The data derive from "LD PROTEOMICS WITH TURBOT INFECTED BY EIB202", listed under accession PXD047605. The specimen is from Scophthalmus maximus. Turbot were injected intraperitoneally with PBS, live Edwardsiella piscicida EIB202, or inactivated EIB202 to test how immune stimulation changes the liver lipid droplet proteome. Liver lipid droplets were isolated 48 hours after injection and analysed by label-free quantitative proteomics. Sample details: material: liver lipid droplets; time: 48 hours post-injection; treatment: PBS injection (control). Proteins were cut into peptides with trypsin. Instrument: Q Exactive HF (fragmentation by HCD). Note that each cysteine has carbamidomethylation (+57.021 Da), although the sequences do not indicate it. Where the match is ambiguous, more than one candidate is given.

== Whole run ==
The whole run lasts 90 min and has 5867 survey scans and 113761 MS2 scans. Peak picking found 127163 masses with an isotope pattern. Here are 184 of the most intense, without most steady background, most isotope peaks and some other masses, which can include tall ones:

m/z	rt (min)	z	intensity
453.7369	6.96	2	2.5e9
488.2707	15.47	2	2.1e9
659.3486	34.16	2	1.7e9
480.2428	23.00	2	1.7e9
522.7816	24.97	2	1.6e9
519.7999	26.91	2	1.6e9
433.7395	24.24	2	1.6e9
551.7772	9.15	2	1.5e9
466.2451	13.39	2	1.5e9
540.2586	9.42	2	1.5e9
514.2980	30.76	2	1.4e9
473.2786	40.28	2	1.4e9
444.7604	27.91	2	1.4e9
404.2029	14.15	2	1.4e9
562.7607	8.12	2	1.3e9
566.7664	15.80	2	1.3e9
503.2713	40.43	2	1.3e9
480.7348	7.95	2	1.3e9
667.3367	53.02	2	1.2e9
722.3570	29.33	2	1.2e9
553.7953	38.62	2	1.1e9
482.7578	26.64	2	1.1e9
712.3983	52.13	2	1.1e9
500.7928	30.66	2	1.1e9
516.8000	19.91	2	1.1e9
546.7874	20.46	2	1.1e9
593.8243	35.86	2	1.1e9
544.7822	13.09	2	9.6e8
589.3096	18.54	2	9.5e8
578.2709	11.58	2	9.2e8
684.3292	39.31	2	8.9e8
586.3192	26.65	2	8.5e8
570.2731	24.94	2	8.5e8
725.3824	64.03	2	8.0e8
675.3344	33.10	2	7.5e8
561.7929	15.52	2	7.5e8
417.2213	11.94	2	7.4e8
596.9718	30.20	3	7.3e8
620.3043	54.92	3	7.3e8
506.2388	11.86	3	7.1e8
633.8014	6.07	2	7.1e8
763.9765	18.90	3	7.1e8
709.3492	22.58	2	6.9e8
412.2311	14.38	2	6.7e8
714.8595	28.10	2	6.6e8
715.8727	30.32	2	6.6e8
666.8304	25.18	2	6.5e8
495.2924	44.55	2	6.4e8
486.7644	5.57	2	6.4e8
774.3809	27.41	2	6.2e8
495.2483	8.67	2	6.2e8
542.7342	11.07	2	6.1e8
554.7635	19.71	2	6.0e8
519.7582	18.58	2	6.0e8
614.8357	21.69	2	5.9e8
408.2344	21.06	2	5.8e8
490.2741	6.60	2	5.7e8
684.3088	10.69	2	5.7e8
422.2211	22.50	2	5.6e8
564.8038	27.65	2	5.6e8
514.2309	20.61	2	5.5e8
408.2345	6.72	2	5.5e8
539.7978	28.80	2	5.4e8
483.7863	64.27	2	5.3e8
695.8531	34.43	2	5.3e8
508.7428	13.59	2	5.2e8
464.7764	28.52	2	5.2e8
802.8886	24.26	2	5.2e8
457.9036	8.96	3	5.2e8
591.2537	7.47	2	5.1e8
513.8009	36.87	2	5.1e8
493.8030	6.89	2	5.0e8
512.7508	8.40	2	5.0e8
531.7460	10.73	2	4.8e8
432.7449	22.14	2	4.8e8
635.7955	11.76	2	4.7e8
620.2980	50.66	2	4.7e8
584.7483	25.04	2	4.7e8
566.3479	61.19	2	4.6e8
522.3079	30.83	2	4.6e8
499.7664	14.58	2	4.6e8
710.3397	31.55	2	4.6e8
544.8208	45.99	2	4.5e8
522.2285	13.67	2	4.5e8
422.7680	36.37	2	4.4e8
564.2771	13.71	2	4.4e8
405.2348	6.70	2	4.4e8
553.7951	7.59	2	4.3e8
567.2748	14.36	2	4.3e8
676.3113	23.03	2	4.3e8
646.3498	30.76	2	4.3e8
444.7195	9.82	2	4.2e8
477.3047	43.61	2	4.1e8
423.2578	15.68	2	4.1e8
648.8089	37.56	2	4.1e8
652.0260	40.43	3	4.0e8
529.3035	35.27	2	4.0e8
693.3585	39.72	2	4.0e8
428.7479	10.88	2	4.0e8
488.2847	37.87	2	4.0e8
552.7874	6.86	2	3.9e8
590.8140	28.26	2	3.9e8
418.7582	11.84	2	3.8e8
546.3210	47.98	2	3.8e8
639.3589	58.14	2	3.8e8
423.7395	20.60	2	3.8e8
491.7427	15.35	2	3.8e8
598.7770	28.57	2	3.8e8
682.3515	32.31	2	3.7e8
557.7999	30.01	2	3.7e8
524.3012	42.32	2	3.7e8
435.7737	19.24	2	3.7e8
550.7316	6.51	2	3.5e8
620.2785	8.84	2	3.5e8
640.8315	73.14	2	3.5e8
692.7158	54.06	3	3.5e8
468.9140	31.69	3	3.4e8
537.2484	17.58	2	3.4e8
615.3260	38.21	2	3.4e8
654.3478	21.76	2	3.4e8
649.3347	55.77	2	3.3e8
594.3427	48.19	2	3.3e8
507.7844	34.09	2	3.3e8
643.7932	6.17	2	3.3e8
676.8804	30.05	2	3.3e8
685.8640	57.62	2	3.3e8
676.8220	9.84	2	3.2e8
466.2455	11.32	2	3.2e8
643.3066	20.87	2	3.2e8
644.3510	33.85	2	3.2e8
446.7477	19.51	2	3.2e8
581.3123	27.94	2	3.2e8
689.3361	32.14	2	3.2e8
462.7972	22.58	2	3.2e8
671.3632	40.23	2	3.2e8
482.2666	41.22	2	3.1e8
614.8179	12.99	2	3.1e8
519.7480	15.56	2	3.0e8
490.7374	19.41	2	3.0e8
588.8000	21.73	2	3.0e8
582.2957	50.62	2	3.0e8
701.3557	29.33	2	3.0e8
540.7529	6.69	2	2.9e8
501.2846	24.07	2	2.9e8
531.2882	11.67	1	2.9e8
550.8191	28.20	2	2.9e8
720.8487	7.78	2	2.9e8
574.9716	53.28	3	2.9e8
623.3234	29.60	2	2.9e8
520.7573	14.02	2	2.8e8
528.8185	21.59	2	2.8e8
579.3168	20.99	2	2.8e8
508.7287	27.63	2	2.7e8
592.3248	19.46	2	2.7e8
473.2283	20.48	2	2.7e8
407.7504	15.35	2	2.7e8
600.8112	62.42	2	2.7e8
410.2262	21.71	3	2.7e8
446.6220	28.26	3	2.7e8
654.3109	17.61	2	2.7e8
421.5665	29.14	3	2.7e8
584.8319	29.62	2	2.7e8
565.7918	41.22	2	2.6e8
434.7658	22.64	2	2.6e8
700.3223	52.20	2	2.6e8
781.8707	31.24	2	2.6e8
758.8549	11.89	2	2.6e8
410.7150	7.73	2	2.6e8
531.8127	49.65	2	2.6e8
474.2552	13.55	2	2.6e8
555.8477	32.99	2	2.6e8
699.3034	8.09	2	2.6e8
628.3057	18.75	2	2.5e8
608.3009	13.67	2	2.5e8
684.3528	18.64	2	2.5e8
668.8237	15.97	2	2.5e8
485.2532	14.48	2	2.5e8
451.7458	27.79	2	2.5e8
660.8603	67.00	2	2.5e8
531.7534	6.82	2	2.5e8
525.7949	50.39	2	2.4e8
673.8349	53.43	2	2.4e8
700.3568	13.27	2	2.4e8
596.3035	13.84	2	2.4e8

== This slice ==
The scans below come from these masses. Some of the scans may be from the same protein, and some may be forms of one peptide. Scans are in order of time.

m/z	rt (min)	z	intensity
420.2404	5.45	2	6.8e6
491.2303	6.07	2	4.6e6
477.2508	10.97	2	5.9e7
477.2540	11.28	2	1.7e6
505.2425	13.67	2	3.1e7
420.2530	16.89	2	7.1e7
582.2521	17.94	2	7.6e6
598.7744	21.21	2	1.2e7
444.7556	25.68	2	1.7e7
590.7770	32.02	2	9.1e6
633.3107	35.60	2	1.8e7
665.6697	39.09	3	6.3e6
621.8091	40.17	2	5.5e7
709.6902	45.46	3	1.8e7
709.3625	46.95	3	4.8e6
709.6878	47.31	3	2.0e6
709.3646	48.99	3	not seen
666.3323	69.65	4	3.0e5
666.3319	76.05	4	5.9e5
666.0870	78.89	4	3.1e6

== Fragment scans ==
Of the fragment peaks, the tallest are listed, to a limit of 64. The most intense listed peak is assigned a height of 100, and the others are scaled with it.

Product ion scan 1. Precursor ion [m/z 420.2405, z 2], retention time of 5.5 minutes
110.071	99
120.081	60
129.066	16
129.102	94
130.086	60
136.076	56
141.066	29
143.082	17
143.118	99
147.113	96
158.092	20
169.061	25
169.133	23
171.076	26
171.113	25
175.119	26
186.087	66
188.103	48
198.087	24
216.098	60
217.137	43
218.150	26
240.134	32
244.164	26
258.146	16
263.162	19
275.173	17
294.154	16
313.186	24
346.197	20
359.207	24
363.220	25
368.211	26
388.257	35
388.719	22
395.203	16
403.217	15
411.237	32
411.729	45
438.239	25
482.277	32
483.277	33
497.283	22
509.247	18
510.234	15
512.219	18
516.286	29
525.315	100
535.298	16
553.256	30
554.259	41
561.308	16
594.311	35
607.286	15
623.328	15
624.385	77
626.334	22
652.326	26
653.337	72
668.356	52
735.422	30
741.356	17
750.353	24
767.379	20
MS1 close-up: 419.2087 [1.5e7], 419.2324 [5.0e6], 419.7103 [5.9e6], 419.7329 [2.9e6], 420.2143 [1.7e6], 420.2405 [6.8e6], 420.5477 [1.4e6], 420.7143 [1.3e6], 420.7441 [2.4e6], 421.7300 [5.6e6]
Candidate: NTVHGLAK
Certainty: 0.99
Alternative assignments: n/a
Peak assignments: 525.315 y(5), 110.071 imm(H), 147.113 y(1), 129.102 y(1)-H2O, 624.385 y(6), 216.098 b(2), 130.086 y(1)-NH3, 188.103 a(2), 411.729 p-NH3²⁺, 388.257 y(4), 411.237 p-H2O²⁺, 218.150 y(2), 363.220 y(7)²⁺, 198.087 b(2)-H2O, 263.162 y(5)²⁺, 509.247 b(5), 395.203 TVHG internal

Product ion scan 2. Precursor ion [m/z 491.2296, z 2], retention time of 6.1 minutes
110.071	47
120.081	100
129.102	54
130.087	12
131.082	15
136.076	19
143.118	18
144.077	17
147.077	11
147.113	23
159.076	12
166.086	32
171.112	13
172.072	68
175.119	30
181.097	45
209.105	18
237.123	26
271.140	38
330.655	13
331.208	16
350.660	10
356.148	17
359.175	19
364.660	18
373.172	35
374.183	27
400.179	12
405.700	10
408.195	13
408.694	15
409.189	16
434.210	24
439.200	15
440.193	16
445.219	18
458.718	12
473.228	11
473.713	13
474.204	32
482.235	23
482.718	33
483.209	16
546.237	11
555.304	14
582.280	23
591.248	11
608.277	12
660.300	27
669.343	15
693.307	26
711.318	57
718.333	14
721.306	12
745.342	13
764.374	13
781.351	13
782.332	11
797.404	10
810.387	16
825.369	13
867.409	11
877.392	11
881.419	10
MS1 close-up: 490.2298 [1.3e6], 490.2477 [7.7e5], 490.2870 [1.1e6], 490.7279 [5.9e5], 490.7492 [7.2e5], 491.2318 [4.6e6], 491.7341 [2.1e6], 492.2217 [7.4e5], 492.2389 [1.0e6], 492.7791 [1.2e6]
Candidate: NGVEHAHAF
Certainty: 0.99
Alternative assignments: n/a
Peak assignments: 120.081 imm(F), 172.072 b(2), 711.318 y(6), 110.071 imm(H), 271.140 b(3), 373.172 b(7)²⁺, 482.718 p-NH3²⁺, 166.086 y(1), 374.183 y(3), 237.123 y(2), 693.307 y(6)-H2O, 434.210 y(8)²⁺, 582.280 y(5), 445.219 y(4), 209.105 HA internal, 364.660 b(7)-NH3²⁺, 144.077 a(2), 810.387 y(7), 408.694 b(8)²⁺, 745.342 b(7), 400.179 b(4), 608.277 b(6), 867.409 y(8), 591.248 b(6)-NH3, 405.700 y(7)²⁺

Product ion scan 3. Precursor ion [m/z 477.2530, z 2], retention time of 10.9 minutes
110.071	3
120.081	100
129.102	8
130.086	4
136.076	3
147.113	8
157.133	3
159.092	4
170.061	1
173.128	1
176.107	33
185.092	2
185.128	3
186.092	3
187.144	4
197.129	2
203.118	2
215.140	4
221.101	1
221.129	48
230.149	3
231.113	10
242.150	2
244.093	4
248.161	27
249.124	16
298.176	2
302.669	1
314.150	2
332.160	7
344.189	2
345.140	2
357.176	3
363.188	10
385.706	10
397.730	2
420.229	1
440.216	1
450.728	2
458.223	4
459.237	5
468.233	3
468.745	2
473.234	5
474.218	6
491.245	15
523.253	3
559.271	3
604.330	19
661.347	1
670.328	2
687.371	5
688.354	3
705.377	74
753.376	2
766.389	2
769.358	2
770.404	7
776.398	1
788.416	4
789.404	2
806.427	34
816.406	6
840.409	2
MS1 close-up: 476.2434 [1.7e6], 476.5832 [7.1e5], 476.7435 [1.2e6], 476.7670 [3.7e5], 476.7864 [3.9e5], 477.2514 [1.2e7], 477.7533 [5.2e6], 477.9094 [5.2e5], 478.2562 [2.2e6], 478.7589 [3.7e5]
Candidate: FTTLQDTK
Certainty: 0.99
Alternative assignments: n/a
Peak assignments: 120.081 imm(F), 705.377 y(6), 221.129 a(2), 806.427 y(7), 248.161 y(2), 604.330 y(5), 249.124 b(2), 491.245 y(4), 231.113 b(2)-H2O, 363.188 y(3), 129.102 y(1)-H2O, 147.113 y(1), 332.160 b(3)-H2O, 474.218 y(4)-NH3, 687.371 y(6)-H2O, 473.234 y(4)-H2O, 130.086 y(1)-NH3, 458.223 TLQD internal, 187.144 TL-CO internal, 244.093 QD internal, 788.416 y(7)-H2O, 215.140 TL internal, 688.354 y(6)-NH3, 230.149 y(2)-H2O, 357.176 LQD internal, 789.404 y(7)-NH3, 344.189 y(6)-H2O²⁺, 197.129 TL-H2O internal, 345.140 QDT internal, 242.150 LQ internal, 302.669 y(5)²⁺

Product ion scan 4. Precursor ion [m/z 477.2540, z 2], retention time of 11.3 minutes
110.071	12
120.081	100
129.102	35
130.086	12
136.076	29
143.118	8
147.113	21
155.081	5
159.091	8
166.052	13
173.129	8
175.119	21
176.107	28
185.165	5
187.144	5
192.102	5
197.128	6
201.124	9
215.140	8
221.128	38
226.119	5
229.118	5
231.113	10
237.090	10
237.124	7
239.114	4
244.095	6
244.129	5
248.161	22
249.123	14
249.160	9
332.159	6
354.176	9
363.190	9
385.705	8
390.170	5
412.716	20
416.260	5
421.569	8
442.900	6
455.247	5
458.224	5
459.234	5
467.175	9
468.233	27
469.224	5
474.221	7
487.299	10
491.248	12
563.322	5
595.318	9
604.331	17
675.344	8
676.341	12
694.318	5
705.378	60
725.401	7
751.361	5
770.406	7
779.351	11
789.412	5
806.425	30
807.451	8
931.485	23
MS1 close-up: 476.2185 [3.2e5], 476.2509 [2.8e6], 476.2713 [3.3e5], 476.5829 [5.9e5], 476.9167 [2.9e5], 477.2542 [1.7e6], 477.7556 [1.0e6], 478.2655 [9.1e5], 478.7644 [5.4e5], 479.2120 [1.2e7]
The same precursor as scan 3 and at about the same time. The peaks in common include that scan's b(2), y(1), y(2), y(3), y(4), y(5), y(6) and y(7).
Candidate: FTTLQDTK
Certainty: 0.90
Alternative assignments: n/a
Peak assignments: 120.081 imm(F), 705.378 y(6), 221.128 a(2), 129.102 y(1)-H2O, 806.425 y(7), 248.161 y(2), 147.113 y(1), 604.331 y(5), 249.123 b(2), 491.248 y(4), 130.086 y(1)-NH3, 231.113 b(2)-H2O, 363.190 y(3), 215.140 TL internal, 237.124 y(4)-H2O²⁺, 474.221 y(4)-NH3, 244.095 QD internal, 332.159 b(3)-H2O, 197.128 TL-H2O internal, 187.144 TL-CO internal, 458.224 TLQD internal

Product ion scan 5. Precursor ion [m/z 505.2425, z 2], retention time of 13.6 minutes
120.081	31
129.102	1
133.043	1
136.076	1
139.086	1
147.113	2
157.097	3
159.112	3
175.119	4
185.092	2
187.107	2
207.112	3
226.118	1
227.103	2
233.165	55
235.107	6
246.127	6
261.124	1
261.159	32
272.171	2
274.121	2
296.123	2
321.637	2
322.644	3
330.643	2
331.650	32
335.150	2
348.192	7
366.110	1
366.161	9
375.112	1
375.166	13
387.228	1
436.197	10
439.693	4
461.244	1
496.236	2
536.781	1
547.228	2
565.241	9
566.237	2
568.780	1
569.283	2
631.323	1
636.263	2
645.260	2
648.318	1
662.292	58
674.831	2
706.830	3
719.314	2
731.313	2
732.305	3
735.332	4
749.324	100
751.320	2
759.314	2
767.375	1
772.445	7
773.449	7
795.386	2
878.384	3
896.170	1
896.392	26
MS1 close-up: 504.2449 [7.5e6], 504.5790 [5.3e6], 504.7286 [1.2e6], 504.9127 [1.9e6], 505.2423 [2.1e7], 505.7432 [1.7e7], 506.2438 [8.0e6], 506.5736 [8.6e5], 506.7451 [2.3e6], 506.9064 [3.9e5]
Candidate: IFSPETCR
Certainty: 0.99
Alternative assignments: n/a
Peak assignments: 749.324 y(6), 662.292 y(5), 233.165 a(2), 331.650 y(5)²⁺, 261.159 b(2), 120.081 imm(F), 896.392 y(7), 375.166 y(6)²⁺, 436.197 y(3), 366.161 y(6)-H2O²⁺, 565.241 y(4), 348.192 b(3), 235.107 FS internal, 439.693 y(7)-H2O²⁺, 175.119 y(1), 157.097 SP-CO internal, 322.644 y(5)-H2O²⁺, 207.112 FS-CO internal, 878.384 y(7)-H2O, 185.092 SP internal, 731.313 y(6)-H2O, 645.260 y(5)-NH3, 335.150 y(2), 547.228 y(4)-H2O, 274.121 y(4)-H2O²⁺, 227.103 PE internal, 496.236 p-H2O²⁺, 133.043 imm(C(cam))

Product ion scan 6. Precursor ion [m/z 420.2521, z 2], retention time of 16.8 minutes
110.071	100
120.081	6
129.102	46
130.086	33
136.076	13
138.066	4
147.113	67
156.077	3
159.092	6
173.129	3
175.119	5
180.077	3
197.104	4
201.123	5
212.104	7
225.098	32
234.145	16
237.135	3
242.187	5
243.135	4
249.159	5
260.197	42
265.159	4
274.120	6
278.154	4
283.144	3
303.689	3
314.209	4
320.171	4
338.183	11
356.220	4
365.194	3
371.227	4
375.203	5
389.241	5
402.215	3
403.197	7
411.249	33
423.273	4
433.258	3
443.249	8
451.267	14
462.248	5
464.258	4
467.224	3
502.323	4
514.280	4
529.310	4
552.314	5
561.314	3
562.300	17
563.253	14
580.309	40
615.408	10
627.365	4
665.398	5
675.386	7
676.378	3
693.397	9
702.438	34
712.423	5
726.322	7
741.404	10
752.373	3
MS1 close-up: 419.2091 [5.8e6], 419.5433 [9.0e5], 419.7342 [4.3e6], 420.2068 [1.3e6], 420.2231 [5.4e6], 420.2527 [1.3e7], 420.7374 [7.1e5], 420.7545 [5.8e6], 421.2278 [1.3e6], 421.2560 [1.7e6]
Candidate: HSIIELK
Certainty: 0.99
Alternative assignments: n/a
Peak assignments: 110.071 imm(H), 147.113 y(1), 129.102 y(1)-H2O, 260.197 y(2), 580.309 b(5), 702.438 y(6), 411.249 p-H2O²⁺, 130.086 y(1)-NH3, 225.098 b(2), 562.300 b(5)-H2O, 451.267 b(4), 338.183 b(3), 615.408 y(5), 693.397 b(6), 443.249 SIIE internal, 675.386 b(6)-H2O, 201.123 SI internal, 389.241 y(3), 242.187 y(2)-H2O, 552.314 a(5), 665.398 a(6), 502.323 y(4), 243.135 IE internal, 320.171 b(3)-H2O, 371.227 y(3)-H2O, 197.104 a(2), 356.220 IIE internal, 314.209 SII internal, 423.273 a(4), 173.129 SI-CO internal, 433.258 b(4)-H2O

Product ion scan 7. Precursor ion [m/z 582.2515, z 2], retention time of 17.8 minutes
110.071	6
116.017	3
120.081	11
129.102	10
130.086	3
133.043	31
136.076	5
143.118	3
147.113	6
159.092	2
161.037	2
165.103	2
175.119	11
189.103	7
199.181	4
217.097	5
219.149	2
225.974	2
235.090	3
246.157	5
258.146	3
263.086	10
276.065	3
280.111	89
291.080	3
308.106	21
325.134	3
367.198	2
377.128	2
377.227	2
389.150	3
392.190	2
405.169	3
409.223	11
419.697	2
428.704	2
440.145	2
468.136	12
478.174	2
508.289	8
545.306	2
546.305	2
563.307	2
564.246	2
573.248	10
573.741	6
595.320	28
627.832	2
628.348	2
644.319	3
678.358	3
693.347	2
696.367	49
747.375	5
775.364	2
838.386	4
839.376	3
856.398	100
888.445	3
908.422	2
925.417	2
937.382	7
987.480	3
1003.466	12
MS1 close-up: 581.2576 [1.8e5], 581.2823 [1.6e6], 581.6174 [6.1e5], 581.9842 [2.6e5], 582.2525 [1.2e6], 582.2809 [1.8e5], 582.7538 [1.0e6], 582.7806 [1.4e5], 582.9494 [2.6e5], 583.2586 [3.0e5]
Candidate: CFCTSVYAR
Certainty: 0.99
Alternative assignments: n/a
Peak assignments: 856.398 y(7), 280.111 a(2), 696.367 y(6), 133.043 a(1), 595.320 y(5), 308.106 b(2), 468.136 b(3), 1003.466 y(8), 175.119 y(1), 120.081 imm(F), 409.223 y(3), 573.248 p-H2O²⁺, 508.289 y(4), 573.741 p-NH3²⁺, 136.076 imm(Y), 246.157 y(2), 838.386 y(7)-H2O, 839.376 y(7)-NH3, 678.358 y(6)-H2O, 428.704 y(7)²⁺, 392.190 y(3)-NH3, 440.145 a(3), 419.697 y(7)-H2O²⁺

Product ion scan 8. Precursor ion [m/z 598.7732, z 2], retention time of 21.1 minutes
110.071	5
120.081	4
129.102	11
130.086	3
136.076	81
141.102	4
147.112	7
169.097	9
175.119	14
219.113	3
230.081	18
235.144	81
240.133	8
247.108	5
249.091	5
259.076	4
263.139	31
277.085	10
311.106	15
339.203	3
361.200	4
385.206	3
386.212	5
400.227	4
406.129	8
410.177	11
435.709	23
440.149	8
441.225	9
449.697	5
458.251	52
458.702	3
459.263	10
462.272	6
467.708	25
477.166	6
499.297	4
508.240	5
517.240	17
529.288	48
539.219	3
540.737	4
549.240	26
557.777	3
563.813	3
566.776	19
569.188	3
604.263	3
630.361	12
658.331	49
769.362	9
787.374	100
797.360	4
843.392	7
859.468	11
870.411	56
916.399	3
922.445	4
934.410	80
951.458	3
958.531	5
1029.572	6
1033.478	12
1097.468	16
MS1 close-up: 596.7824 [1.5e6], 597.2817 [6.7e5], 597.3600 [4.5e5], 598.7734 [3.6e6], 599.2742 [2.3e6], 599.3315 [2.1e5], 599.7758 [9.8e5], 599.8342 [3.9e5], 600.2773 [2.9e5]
Candidate: VYM(ox)EEAPWR
Certainty: 0.99
Alternative assignments: n/a
Peak assignments: 787.374 y(6), 235.144 a(2), 136.076 imm(Y), 934.410 y(7), 870.411 y(7)-CH4SO, 458.251 y(3), 658.331 y(5), 529.288 y(4), 263.139 b(2), 549.240 y(8)²⁺, 467.708 y(7)²⁺, 435.709 y(7)-CH4SO²⁺, 566.776 p-CH4SO²⁺, 517.240 y(8)-CH4SO²⁺, 1097.468 y(8), 311.106 YM(ox) internal, 175.119 y(1), 1033.478 y(8)-CH4SO, 410.177 b(3), 277.085 M(ox)E internal, 769.362 y(6)-H2O, 441.225 y(3)-NH3, 169.097 AP internal, 406.129 M(ox)EE internal, 440.149 YM(ox)E internal, 477.166 M(ox)EEA internal, 249.091 M(ox)E-CO internal, 361.200 y(2), 141.102 AP-CO internal, 259.076 M(ox)E-H2O internal, 569.188 YM(ox)EE internal, 604.263 b(5)-CH4SO, 916.399 y(7)-H2O, 539.219 b(4), 458.702 y(7)-H2O²⁺

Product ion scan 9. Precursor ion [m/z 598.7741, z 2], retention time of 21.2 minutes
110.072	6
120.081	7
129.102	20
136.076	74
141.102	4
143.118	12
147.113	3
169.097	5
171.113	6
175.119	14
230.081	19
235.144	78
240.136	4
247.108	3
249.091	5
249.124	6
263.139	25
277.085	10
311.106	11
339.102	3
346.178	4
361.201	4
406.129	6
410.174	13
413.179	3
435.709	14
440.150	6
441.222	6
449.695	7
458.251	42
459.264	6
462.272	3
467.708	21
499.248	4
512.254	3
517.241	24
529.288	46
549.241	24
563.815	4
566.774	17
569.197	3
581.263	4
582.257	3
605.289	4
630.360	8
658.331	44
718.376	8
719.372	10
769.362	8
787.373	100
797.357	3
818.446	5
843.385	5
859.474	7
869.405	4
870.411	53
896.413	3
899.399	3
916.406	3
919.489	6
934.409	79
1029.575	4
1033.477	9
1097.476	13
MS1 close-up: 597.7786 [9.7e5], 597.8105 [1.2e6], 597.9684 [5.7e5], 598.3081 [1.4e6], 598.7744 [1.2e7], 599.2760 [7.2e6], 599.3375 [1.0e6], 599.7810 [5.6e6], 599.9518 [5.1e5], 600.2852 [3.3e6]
The same precursor as scan 8 and at about the same time. Shared peaks include that scan's y(3), y(4), y(5), y(6), y(7), y(7)²⁺, y(8) and y(8)²⁺.
Candidate: VYM(ox)EEAPWR
Certainty: 0.99
Alternative assignments: n/a
Peak assignments: 787.373 y(6), 934.409 y(7), 235.144 a(2), 136.076 imm(Y), 870.411 y(7)-CH4SO, 529.288 y(4), 658.331 y(5), 458.251 y(3), 263.139 b(2), 549.241 y(8)²⁺, 517.241 y(8)-CH4SO²⁺, 467.708 y(7)²⁺, 566.774 p-CH4SO²⁺, 435.709 y(7)-CH4SO²⁺, 175.119 y(1), 1097.476 y(8), 410.174 b(3), 311.106 YM(ox) internal, 277.085 M(ox)E internal, 1033.477 y(8)-CH4SO, 769.362 y(6)-H2O, 406.129 M(ox)EE internal, 441.222 y(3)-NH3, 440.150 YM(ox)E internal, 169.097 AP internal, 249.091 M(ox)E-CO internal, 346.178 b(3)-CH4SO, 361.201 y(2), 141.102 AP-CO internal, 916.406 y(7)-H2O

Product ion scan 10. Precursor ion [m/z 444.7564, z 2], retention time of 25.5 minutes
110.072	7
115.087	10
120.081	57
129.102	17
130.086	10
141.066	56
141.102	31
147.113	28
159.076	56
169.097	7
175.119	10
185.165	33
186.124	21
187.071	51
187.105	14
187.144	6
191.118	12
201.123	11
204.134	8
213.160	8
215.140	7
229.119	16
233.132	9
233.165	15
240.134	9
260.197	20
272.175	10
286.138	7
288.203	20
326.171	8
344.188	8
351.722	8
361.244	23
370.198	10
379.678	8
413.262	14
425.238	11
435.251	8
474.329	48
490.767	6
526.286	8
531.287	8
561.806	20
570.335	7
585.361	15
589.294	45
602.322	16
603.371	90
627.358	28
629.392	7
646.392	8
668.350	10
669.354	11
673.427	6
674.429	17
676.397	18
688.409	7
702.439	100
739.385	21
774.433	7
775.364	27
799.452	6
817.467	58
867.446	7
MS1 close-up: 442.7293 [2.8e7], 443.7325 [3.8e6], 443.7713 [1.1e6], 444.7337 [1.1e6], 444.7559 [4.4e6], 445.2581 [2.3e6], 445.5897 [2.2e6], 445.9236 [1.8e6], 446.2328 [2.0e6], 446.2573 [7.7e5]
Candidate: ADVELTLK
Certainty: 0.99
Alternative assignments: n/a
Peak assignments: 702.439 y(6), 603.371 y(5), 817.467 y(7), 159.076 a(2), 187.071 b(2), 474.329 y(4), 147.113 y(1), 361.244 y(3), 260.197 y(2), 129.102 y(1)-H2O, 229.119 VE internal, 585.361 y(5)-H2O, 201.123 VE-CO internal, 130.086 y(1)-NH3, 351.722 y(6)²⁺, 215.140 LT internal, 286.138 b(3), 799.452 y(7)-H2O, 187.144 LT-CO internal
Probable second peptide in the scan: VLAALQHAGELGR, 3+, precursor 445.59. Ions: 175.119 y(1), 213.160 b(2), 531.287 y(5), 602.322 y(6), 739.385 y(7), 867.446 y(8)

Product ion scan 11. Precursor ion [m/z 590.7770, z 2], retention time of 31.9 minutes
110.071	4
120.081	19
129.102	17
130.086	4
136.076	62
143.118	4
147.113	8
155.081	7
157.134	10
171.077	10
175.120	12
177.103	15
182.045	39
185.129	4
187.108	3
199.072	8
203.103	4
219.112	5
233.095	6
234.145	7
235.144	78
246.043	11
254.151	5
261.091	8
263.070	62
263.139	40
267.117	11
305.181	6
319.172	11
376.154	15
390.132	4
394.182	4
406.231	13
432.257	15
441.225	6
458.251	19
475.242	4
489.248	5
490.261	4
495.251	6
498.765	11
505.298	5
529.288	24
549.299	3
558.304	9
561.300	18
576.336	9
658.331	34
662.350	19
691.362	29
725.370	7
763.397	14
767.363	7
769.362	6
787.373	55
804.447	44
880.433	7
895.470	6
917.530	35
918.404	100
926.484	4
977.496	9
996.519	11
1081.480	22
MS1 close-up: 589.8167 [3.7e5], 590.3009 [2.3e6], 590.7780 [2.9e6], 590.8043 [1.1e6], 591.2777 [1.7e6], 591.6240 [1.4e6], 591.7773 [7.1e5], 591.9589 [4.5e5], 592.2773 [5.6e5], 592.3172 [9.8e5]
Against scan 8, this peptide measures about 15.99 Da lighter. The peaks in common include that scan's b(2), y(1), y(3), y(4), y(5) and y(6). Shifted by that mass: scan 8's b(3) to 394.182, y(8) to 1081.480.
Candidate: VYMEEAPWR
Certainty: 0.99
Alternative assignments: n/a
Peak assignments: 235.144 a(2), 136.076 imm(Y), 787.373 y(6), 263.139 b(2), 658.331 y(5), 529.288 y(4), 1081.480 y(8), 458.251 y(3), 175.120 y(1), 261.091 ME internal, 233.095 ME-CO internal, 769.362 y(6)-H2O, 441.225 y(3)-NH3, 394.182 b(3), 390.132 MEE internal

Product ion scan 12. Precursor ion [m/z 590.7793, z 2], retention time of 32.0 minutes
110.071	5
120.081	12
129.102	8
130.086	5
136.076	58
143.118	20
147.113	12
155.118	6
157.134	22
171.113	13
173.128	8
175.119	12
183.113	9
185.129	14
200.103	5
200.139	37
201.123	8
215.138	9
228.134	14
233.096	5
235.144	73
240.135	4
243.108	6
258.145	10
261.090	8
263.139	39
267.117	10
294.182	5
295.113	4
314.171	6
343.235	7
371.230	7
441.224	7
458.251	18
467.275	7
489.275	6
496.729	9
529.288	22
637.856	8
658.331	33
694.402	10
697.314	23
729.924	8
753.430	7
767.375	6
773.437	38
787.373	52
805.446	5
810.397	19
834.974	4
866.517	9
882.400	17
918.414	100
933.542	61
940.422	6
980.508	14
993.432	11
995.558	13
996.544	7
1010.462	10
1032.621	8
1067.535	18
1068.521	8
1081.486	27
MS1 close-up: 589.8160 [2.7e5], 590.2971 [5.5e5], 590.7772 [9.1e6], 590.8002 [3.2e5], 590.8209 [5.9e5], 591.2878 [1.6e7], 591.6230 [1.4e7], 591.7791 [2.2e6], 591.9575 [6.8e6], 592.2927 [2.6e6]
The same precursor as scan 11 and at about the same time. Recurring here: that scan's b(2), y(1), y(3), y(4), y(5), y(6) and y(8).
Candidate: VYMEEAPWR
Certainty: 0.99
Alternative assignments: n/a
Peak assignments: 918.414 y(7), 235.144 a(2), 136.076 imm(Y), 787.373 y(6), 263.139 b(2), 658.331 y(5), 1081.486 y(8), 529.288 y(4), 458.251 y(3), 175.119 y(1), 267.117 YM-CO internal, 261.090 ME internal, 441.224 y(3)-NH3, 233.096 ME-CO internal, 295.113 YM internal
Probable second peptide in the scan: ISGLIYEETR, 2+, precursor 590.81. Ions: 201.123 b(2), 258.145 b(3), 371.230 b(4), 697.314 y(5), 810.397 y(6), 980.508 y(8), 1067.535 y(9)

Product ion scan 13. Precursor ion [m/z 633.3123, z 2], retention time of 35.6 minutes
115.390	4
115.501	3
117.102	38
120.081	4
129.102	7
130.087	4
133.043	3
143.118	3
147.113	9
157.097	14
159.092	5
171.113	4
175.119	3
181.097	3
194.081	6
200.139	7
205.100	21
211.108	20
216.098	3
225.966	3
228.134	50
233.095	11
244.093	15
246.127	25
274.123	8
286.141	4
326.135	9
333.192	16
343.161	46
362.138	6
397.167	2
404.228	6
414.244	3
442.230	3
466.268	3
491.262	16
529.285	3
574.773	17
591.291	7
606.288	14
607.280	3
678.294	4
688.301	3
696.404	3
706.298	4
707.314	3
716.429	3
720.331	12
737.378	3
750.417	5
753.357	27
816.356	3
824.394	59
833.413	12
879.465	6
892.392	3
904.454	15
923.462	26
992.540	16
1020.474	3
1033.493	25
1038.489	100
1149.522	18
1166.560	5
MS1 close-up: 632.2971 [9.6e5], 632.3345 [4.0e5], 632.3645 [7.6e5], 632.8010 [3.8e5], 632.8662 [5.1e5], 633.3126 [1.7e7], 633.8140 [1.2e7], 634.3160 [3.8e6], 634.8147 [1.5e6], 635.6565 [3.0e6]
Candidate: VQDVAFDSAWK
Certainty: 0.99
Alternative assignments: n/a
Peak assignments: 1038.489 y(9), 824.394 y(7), 228.134 b(2), 343.161 b(3), 753.357 y(6), 923.462 y(8), 211.108 b(2)-NH3, 1149.522 y(10)-NH3, 574.773 y(10)-H2O²⁺, 333.192 y(2), 491.262 y(4), 244.093 QD internal, 606.288 y(5), 147.113 y(1), 326.135 b(3)-NH3, 200.139 a(2), 129.102 y(1)-H2O, 404.228 y(3), 159.092 imm(W), 120.081 imm(F), 130.087 y(1)-NH3, 171.113 VA internal, 286.141 DVA internal, 143.118 VA-CO internal, 1020.474 y(9)-H2O, 442.230 b(4), 216.098 QD-CO internal

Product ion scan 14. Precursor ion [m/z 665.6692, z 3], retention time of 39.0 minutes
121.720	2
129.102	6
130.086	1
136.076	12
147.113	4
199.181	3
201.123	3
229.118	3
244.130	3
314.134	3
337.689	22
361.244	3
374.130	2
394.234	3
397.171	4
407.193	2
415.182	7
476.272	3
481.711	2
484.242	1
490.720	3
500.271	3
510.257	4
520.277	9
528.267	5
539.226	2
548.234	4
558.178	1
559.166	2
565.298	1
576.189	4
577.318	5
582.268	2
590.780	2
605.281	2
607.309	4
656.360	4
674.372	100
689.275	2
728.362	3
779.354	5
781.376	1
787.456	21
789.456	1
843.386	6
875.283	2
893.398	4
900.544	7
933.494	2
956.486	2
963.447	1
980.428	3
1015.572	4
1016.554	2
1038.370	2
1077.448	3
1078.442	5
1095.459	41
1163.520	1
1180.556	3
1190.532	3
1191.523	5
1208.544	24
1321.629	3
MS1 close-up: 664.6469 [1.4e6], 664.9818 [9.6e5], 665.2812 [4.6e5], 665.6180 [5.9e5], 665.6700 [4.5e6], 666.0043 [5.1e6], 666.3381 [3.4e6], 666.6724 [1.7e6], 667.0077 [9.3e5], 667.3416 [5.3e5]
Candidate: KDYLSGDNSDIIPTDTIK
Certainty: 0.99
Alternative assignments: n/a
Peak assignments: 674.372 y(6), 1095.459 b(10), 1208.544 b(11), 337.689 y(6)²⁺, 787.456 y(7), 136.076 imm(Y), 520.277 b(4), 415.182 PTDT internal, 900.544 y(8), 129.102 y(1)-H2O, 528.267 PTDTI internal, 1078.442 b(10)-NH3, 1191.523 b(11)-NH3, 577.318 y(5), 779.354 b(7), 607.309 b(5), 656.360 y(6)-H2O, 893.398 b(8), 147.113 y(1), 1015.572 y(9), 548.234 b(10)²⁺, 1190.532 b(11)-H2O, 361.244 y(3), 1321.629 b(12), 490.720 b(9)²⁺, 314.134 PTD internal, 1077.448 b(10)-H2O, 244.130 b(2), 1180.556 a(11), 476.272 y(4), 229.118 DI internal, 394.234 y(7)²⁺, 201.123 LS internal, 980.428 b(9), 407.193 b(3), 539.226 b(10)-H2O²⁺, 374.130 SGDN internal, 481.711 b(9)-H2O²⁺, 130.086 y(1)-NH3

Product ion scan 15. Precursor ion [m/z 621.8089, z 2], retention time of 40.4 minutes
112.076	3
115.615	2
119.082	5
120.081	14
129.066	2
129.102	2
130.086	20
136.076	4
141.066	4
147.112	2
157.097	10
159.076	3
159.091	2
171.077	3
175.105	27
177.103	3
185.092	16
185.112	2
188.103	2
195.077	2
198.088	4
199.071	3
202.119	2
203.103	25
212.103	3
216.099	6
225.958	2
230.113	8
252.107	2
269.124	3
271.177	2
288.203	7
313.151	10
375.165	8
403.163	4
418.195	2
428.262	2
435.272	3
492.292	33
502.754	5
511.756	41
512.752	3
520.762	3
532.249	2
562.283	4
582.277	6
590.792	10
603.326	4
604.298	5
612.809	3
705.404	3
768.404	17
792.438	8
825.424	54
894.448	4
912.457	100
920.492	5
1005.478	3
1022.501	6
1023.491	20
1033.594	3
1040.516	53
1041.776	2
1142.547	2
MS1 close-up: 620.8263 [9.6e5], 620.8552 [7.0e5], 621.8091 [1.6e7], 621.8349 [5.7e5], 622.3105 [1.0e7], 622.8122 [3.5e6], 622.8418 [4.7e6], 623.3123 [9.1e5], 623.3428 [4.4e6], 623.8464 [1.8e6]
Candidate: TTQSGFEGFLR
Certainty: 0.99
Alternative assignments: n/a
Peak assignments: 912.457 y(8), 825.424 y(7), 1040.516 y(9), 511.756 y(9)-H2O²⁺, 492.292 y(4), 175.105 a(2), 203.103 b(2), 1023.491 y(9)-NH3, 768.404 y(6), 185.092 b(2)-H2O, 120.081 imm(F), 313.151 b(3)-H2O, 230.113 TQ internal, 288.203 y(2), 216.099 QS internal, 1022.501 y(9)-H2O, 562.283 y(10)-H2O²⁺, 894.448 y(8)-H2O, 603.326 y(5)-H2O, 198.088 QS-H2O internal, 612.809 p-H2O²⁺, 435.272 y(3), 520.762 y(9)²⁺, 212.103 TQ-H2O internal, 188.103 QS-CO internal, 418.195 b(4), 202.119 TQ-CO internal, 271.177 y(2)-NH3

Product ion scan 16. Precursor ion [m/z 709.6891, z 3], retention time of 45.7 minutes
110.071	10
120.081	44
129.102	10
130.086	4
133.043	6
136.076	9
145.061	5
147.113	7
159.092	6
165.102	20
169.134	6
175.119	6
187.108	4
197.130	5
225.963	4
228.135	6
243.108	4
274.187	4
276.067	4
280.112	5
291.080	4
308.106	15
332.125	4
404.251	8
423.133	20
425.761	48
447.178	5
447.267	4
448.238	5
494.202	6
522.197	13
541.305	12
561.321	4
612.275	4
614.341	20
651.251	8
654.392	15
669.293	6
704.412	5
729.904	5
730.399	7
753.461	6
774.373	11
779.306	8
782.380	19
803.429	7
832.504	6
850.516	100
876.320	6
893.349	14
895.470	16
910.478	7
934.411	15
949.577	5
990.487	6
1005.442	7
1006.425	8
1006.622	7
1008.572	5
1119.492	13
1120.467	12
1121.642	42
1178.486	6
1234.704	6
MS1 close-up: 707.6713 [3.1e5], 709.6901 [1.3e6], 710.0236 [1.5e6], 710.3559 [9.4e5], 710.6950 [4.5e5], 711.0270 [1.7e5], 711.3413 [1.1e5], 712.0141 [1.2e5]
Candidate: FCDVEQNLN(deam)GVPVLHSGLK
Certainty: 0.99
Alternative assignments: n/a
Peak assignments: 850.516 y(8), 425.761 y(8)²⁺, 120.081 imm(F), 1121.642 y(11), 423.133 b(3), 654.392 y(6), 308.106 b(2), 893.349 b(7), 522.197 b(4), 541.305 y(5), 129.102 y(1)-H2O, 110.071 imm(H), 1006.425 b(8), 404.251 y(4), 779.306 b(6), 651.251 b(5), 147.113 y(1), 910.478 y(17)²⁺, 730.399 y(14)-NH3²⁺, 803.429 y(15)²⁺, 1006.622 y(10), 228.135 NL internal, 876.320 b(7)-NH3, 832.504 y(8)-H2O, 1178.486 b(10), 169.134 VP-CO internal, 1234.704 y(12), 133.043 imm(C(cam)), 990.487 y(18)²⁺, 753.461 y(7), 280.112 a(2), 145.061 SG internal, 729.904 y(14)-H2O²⁺, 949.577 y(9), 197.130 VP internal, 130.086 y(1)-NH3, 561.321 y(11)²⁺, 243.108 QN internal, 276.067 CD internal

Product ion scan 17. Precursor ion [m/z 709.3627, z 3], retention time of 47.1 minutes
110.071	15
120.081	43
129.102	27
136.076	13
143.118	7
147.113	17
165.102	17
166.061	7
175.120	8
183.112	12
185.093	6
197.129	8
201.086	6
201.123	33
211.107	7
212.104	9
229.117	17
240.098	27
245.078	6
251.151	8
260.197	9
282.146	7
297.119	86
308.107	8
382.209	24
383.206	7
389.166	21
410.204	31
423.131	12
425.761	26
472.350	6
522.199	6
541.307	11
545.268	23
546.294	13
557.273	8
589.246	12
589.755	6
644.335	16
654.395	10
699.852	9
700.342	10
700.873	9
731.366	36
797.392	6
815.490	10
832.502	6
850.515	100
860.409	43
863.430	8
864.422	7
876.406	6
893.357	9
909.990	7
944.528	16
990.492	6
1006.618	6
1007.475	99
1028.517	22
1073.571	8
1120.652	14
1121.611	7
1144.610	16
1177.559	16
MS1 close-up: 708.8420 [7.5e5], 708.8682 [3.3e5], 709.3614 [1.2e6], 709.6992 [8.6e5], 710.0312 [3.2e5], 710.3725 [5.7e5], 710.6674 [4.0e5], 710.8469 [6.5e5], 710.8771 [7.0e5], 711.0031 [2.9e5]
Relative to scan 16, the neutral mass is about 0.98 Da lighter. Shared peaks include that scan's b(4), b(7), y(1), y(5), y(6), y(8), y(8)²⁺ and y(10). Shifted by that mass, divided by the ion's charge: that scan's y(11) to 1120.652, y(17)²⁺ to 909.990.
Candidate: FCDVEQNLNGVPVLHSGLK
Certainty: 0.99
Alternative assignments: n/a
Peak assignments: 850.515 y(8), 120.081 imm(F), 129.102 y(1)-H2O, 425.761 y(8)²⁺, 147.113 y(1), 110.071 imm(H), 1120.652 y(11), 423.131 b(3), 541.307 y(5), 654.395 y(6), 260.197 y(2), 893.357 b(7), 308.107 b(2), 909.990 y(17)²⁺, 1006.618 y(10), 832.502 y(8)-H2O, 522.199 b(4), 990.492 b(18)²⁺

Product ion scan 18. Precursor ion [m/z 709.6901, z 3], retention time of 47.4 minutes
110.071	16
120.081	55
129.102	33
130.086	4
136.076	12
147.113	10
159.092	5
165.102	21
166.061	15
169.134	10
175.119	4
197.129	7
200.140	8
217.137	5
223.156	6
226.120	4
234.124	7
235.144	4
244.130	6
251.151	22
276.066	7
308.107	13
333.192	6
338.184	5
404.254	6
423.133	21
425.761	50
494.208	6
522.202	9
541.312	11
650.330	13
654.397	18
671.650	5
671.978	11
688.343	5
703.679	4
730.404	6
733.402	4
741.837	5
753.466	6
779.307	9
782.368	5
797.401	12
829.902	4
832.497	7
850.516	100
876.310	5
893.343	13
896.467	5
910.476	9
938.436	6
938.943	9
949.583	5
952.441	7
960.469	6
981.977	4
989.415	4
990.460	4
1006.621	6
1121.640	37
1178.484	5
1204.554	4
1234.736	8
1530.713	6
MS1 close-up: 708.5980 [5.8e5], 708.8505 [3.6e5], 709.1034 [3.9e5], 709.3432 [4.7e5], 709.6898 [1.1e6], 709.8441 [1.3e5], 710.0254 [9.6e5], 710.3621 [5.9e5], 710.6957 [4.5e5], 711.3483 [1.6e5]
The same precursor as scan 16, but 2 min later. Shared peaks include that scan's y(6), y(7), y(8), y(8)²⁺, y(9), y(10), y(11) and y(17)²⁺.
Candidate: FCDVEQNLN(deam)GVPVLHSGLK
Certainty: 0.99
Alternative assignments: n/a
Peak assignments: 850.516 y(8), 120.081 imm(F), 425.761 y(8)²⁺, 1121.640 y(11), 129.102 y(1)-H2O, 251.151 LH internal, 423.133 b(3), 654.397 y(6), 110.071 imm(H), 893.343 b(7), 308.107 b(2), 541.312 y(5), 147.113 y(1), 169.134 VP-CO internal, 522.202 b(4), 910.476 y(17)²⁺, 779.307 b(6), 1234.736 y(12), 276.066 CD internal, 197.129 VP internal, 832.497 y(8)-H2O, 223.156 LH-CO internal, 1006.621 y(10), 753.466 y(7), 494.208 a(4), 730.404 y(14)-NH3²⁺, 404.254 y(4), 949.583 y(9), 1178.484 b(10), 876.310 b(7)-NH3, 338.184 LHS internal, 981.977 b(18)-H2O²⁺, 703.679 p-H2O³⁺, 130.086 y(1)-NH3, 989.415 b(8)-NH3

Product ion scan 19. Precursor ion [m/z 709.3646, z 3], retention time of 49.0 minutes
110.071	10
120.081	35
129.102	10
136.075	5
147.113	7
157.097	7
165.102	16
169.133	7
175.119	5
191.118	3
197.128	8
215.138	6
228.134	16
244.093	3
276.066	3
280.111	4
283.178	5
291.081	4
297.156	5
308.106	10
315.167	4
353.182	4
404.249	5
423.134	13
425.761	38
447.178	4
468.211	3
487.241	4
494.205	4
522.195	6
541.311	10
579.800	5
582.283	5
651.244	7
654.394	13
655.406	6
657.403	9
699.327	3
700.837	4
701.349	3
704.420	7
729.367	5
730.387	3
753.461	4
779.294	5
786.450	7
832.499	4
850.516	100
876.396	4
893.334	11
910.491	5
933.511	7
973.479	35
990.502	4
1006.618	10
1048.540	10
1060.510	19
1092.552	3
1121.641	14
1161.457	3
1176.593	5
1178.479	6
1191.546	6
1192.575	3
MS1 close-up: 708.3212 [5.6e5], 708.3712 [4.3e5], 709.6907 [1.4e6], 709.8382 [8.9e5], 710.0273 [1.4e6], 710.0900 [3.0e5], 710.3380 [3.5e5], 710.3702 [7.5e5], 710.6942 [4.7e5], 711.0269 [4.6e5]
The same precursor as scan 17, but 2 min later. The peaks in common include scan 17's b(3), b(4), y(1), y(5), y(6), y(8), y(8)²⁺ and y(10).
Candidate: FCDVEQNLNGVPVLHSGLK
Certainty: 0.99
Alternative assignments: n/a
Peak assignments: 850.516 y(8), 425.761 y(8)²⁺, 120.081 imm(F), 228.134 NL internal, 423.134 b(3), 654.394 y(6), 893.334 b(7), 1006.618 y(10), 110.071 imm(H), 129.102 y(1)-H2O, 308.106 b(2), 541.311 y(5), 197.128 VP internal, 157.097 GV internal, 147.113 y(1), 651.244 b(5), 169.133 VP-CO internal, 522.195 b(4), 779.294 b(6), 404.249 y(4), 494.205 a(4), 753.461 y(7), 832.499 y(8)-H2O, 280.111 a(2), 276.066 CD internal

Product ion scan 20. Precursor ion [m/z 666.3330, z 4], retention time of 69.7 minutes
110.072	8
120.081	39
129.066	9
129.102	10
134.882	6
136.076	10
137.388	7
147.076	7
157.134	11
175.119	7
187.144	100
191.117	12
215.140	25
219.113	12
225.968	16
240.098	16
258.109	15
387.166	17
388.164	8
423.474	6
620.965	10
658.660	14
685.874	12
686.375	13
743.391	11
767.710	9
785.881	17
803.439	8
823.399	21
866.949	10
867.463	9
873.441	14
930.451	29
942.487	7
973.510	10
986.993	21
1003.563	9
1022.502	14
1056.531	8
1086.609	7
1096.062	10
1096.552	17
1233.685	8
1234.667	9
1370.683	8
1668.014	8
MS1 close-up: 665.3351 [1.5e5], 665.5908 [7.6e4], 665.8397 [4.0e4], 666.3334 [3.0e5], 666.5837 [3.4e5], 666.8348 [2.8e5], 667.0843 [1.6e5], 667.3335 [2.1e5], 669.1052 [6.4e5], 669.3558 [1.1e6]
Candidate: TIEQFALDVCN(deam)HFLTSFNHVLR
Certainty: 0.98
Alternative assignments: n/a
Peak assignments: 187.144 a(2), 120.081 imm(F), 930.451 y(15)²⁺, 215.140 b(2), 986.993 y(16)²⁺, 823.399 y(13)²⁺, 240.098 EQ-H2O internal, 258.109 EQ internal, 1022.502 y(17)²⁺, 686.375 y(11)²⁺ 13C, 219.113 FA internal, 685.874 y(11)²⁺, 191.117 FA-CO internal, 743.391 y(12)²⁺, 1096.062 y(18)²⁺, 973.510 y(8), 110.072 imm(H), 1233.685 y(10), 803.439 b(7), 175.119 y(1), 1086.609 y(9)

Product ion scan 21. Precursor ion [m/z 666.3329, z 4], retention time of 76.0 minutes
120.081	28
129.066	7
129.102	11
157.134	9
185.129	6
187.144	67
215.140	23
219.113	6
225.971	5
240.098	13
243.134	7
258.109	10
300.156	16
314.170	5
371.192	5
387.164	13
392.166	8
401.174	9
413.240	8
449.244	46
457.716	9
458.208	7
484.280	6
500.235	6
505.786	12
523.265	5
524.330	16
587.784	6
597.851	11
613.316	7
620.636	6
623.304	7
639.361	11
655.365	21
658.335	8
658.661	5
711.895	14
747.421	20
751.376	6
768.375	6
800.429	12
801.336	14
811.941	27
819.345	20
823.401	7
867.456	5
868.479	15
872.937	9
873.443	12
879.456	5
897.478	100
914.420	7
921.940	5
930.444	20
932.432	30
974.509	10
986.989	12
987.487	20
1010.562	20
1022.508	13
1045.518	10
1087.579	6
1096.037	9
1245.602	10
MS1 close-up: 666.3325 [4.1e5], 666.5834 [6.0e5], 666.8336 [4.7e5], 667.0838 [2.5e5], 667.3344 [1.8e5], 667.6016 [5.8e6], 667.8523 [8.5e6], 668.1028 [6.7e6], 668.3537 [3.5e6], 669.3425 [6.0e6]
The same precursor as scan 20, but 6 min later. A modification may sit on another residue here, which would move the fragments between the two sites. Shared peaks include scan 20's b(2), y(13)²⁺, y(15)²⁺, y(16)²⁺, y(17)²⁺ and y(18)²⁺.
Candidate: TIEQFALDVCNHFLTSFN(deam)HVLR
Certainty: 0.98
Alternative assignments: n/a
Peak assignments: 187.144 a(2), 449.244 FLTS internal, 120.081 imm(F), 215.140 b(2), 987.487 y(16)²⁺ 13C, 930.444 y(15)²⁺, 300.156 ALD internal, 524.330 y(4), 1022.508 y(17)²⁺, 986.989 y(16)²⁺, 873.443 y(14)²⁺ 13C, 639.361 y(5), 974.509 y(8), 872.937 y(14)²⁺, 1096.037 y(18)²⁺, 658.335 y(16)³⁺, 823.401 y(13)²⁺, 620.636 y(15)³⁺, 1087.579 y(9), 921.940 y(15)-NH3²⁺, 371.192 IEQ internal

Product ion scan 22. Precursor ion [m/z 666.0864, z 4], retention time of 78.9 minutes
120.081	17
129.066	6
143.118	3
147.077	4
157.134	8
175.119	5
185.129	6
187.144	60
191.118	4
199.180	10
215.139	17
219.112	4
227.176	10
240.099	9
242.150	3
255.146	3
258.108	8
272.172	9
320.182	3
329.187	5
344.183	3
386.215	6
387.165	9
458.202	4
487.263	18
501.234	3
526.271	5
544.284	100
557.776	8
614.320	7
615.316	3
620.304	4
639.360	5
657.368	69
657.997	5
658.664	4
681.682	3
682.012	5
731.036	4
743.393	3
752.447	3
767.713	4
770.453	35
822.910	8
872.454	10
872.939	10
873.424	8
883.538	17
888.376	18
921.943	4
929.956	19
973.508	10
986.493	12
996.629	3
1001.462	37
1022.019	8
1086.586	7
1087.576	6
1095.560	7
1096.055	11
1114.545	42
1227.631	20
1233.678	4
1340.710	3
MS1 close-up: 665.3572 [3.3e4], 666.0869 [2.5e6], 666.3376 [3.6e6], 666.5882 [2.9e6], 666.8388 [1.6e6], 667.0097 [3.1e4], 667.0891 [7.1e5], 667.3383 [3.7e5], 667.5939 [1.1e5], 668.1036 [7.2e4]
Relative to scan 21, the neutral mass is about 0.99 Da lighter. Shared peaks include that scan's b(2). Moved by the same mass, divided by the ion's charge: that scan's y(8) to 973.508, y(9) to 1086.586, y(13)²⁺ to 822.910, y(14)²⁺ to 872.454, y(15)²⁺ to 929.956.
Candidate: TIEQFALDVCNHFLTSFNHVLR
Certainty: 0.99
Alternative assignments: n/a
Peak assignments: 187.144 a(2), 929.956 y(15)²⁺, 487.263 y(8)²⁺, 120.081 imm(F), 215.139 b(2), 986.493 y(16)²⁺, 1096.055 y(18)²⁺ 13C, 872.454 y(14)²⁺, 973.508 y(8), 1022.019 y(17)²⁺, 822.910 y(13)²⁺, 1086.586 y(9), 1095.560 y(18)²⁺, 682.012 y(17)³⁺ 13C, 657.997 y(16)³⁺, 175.119 y(1), 620.304 y(15)³⁺, 1233.678 y(10), 344.183 b(3), 681.682 y(17)³⁺
Probable second peptide in the scan: IAGIEECDLLLLIGTNPR, 3+, precursor 666.36. Ions: 185.129 b(2), 242.150 b(3), 272.172 y(2), 386.215 y(3), 544.284 y(5), 657.368 y(6), 770.453 y(7), 883.538 y(8), 888.376 b(8), 1001.462 b(9), 1114.545 b(10), 1227.631 b(11), 1340.710 b(12)

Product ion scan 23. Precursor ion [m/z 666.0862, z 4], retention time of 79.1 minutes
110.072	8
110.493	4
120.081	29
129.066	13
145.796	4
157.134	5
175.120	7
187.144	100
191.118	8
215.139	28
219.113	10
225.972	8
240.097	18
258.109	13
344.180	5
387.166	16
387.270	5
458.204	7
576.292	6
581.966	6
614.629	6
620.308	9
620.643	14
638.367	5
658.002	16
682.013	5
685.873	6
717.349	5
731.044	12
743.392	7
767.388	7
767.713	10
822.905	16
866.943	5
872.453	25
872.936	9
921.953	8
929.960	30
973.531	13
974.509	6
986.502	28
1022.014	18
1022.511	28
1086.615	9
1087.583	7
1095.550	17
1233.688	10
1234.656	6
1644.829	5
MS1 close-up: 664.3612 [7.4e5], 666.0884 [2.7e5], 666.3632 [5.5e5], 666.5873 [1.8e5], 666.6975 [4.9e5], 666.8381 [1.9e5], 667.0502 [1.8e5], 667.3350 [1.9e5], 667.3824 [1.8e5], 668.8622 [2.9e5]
Same precursor as scan 22 and at about the same time. The peaks in common include scan 22's y(13)²⁺, y(14)²⁺, y(15)²⁺, y(15)³⁺, y(16)²⁺, y(16)³⁺, y(17)²⁺ and y(18)²⁺.
Candidate: TIEQFALDVCNHFLTSFNHVLR
Certainty: 0.99
Alternative assignments: n/a
Peak assignments: 187.144 a(2), 929.960 y(15)²⁺, 120.081 imm(F), 986.502 y(16)²⁺, 215.139 b(2), 1022.511 y(17)²⁺ 13C, 872.453 y(14)²⁺, 240.097 EQ-H2O internal, 1022.014 y(17)²⁺, 1095.550 y(18)²⁺, 822.905 y(13)²⁺, 658.002 y(16)³⁺, 620.643 y(15)³⁺ 13C, 973.531 y(8), 258.109 EQ internal, 1233.688 y(10), 219.113 FA internal, 1086.615 y(9), 620.308 y(15)³⁺, 191.118 FA-CO internal, 110.072 imm(H), 175.120 y(1), 685.873 y(11)²⁺, 581.966 y(14)³⁺, 638.367 y(5), 1644.829 y(13), 344.180 b(3), 387.270 y(3)

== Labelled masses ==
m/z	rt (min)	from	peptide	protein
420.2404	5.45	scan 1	NTVHGLAK	uox
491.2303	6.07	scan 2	NGVEHAHAF	uox
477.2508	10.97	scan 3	FTTLQDTK	uox
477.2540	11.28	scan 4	FTTLQDTK	uox
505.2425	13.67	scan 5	IFSPETCR	uox
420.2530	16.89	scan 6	HSIIELK	uox
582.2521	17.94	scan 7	CFCTSVYAR	uox
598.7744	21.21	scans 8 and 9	VYM(ox)EEAPWR	uox
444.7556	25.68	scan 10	ADVELTLK	uox
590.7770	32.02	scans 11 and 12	VYMEEAPWR	uox
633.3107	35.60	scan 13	VQDVAFDSAWK	uox (or a close relative)
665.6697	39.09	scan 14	KDYLSGDNSDIIPTDTIK	uox
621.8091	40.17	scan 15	TTQSGFEGFLR	uox
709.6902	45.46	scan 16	FCDVEQNLN(deam)GVPVLHSGLK	uox
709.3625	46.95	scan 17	FCDVEQNLNGVPVLHSGLK	uox
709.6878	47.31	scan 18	FCDVEQNLN(deam)GVPVLHSGLK	uox
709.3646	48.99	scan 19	FCDVEQNLNGVPVLHSGLK	uox
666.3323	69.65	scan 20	TIEQFALDVCN(deam)HFLTSFNHVLR	uox
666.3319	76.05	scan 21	TIEQFALDVCNHFLTSFN(deam)HVLR	uox
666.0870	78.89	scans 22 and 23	TIEQFALDVCNHFLTSFNHVLR	uox

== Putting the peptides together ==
- Scans 1, 2, 3, 4, 5, 6, 7, 8, 9, 10, 11, 12, 13, 14, 15, 16, 17, 18, 19, 20, 21, 22 and 23: 13 peptides of Uricase (uox, A0A8D2ZJ70). These scans cover residues 61-75, 78-103, 109-130, 133-141, 146-181, 188-198, 201-208, 211-219 and 225-235 of its 327 residues. 1 of the peptides could also come from a close relative.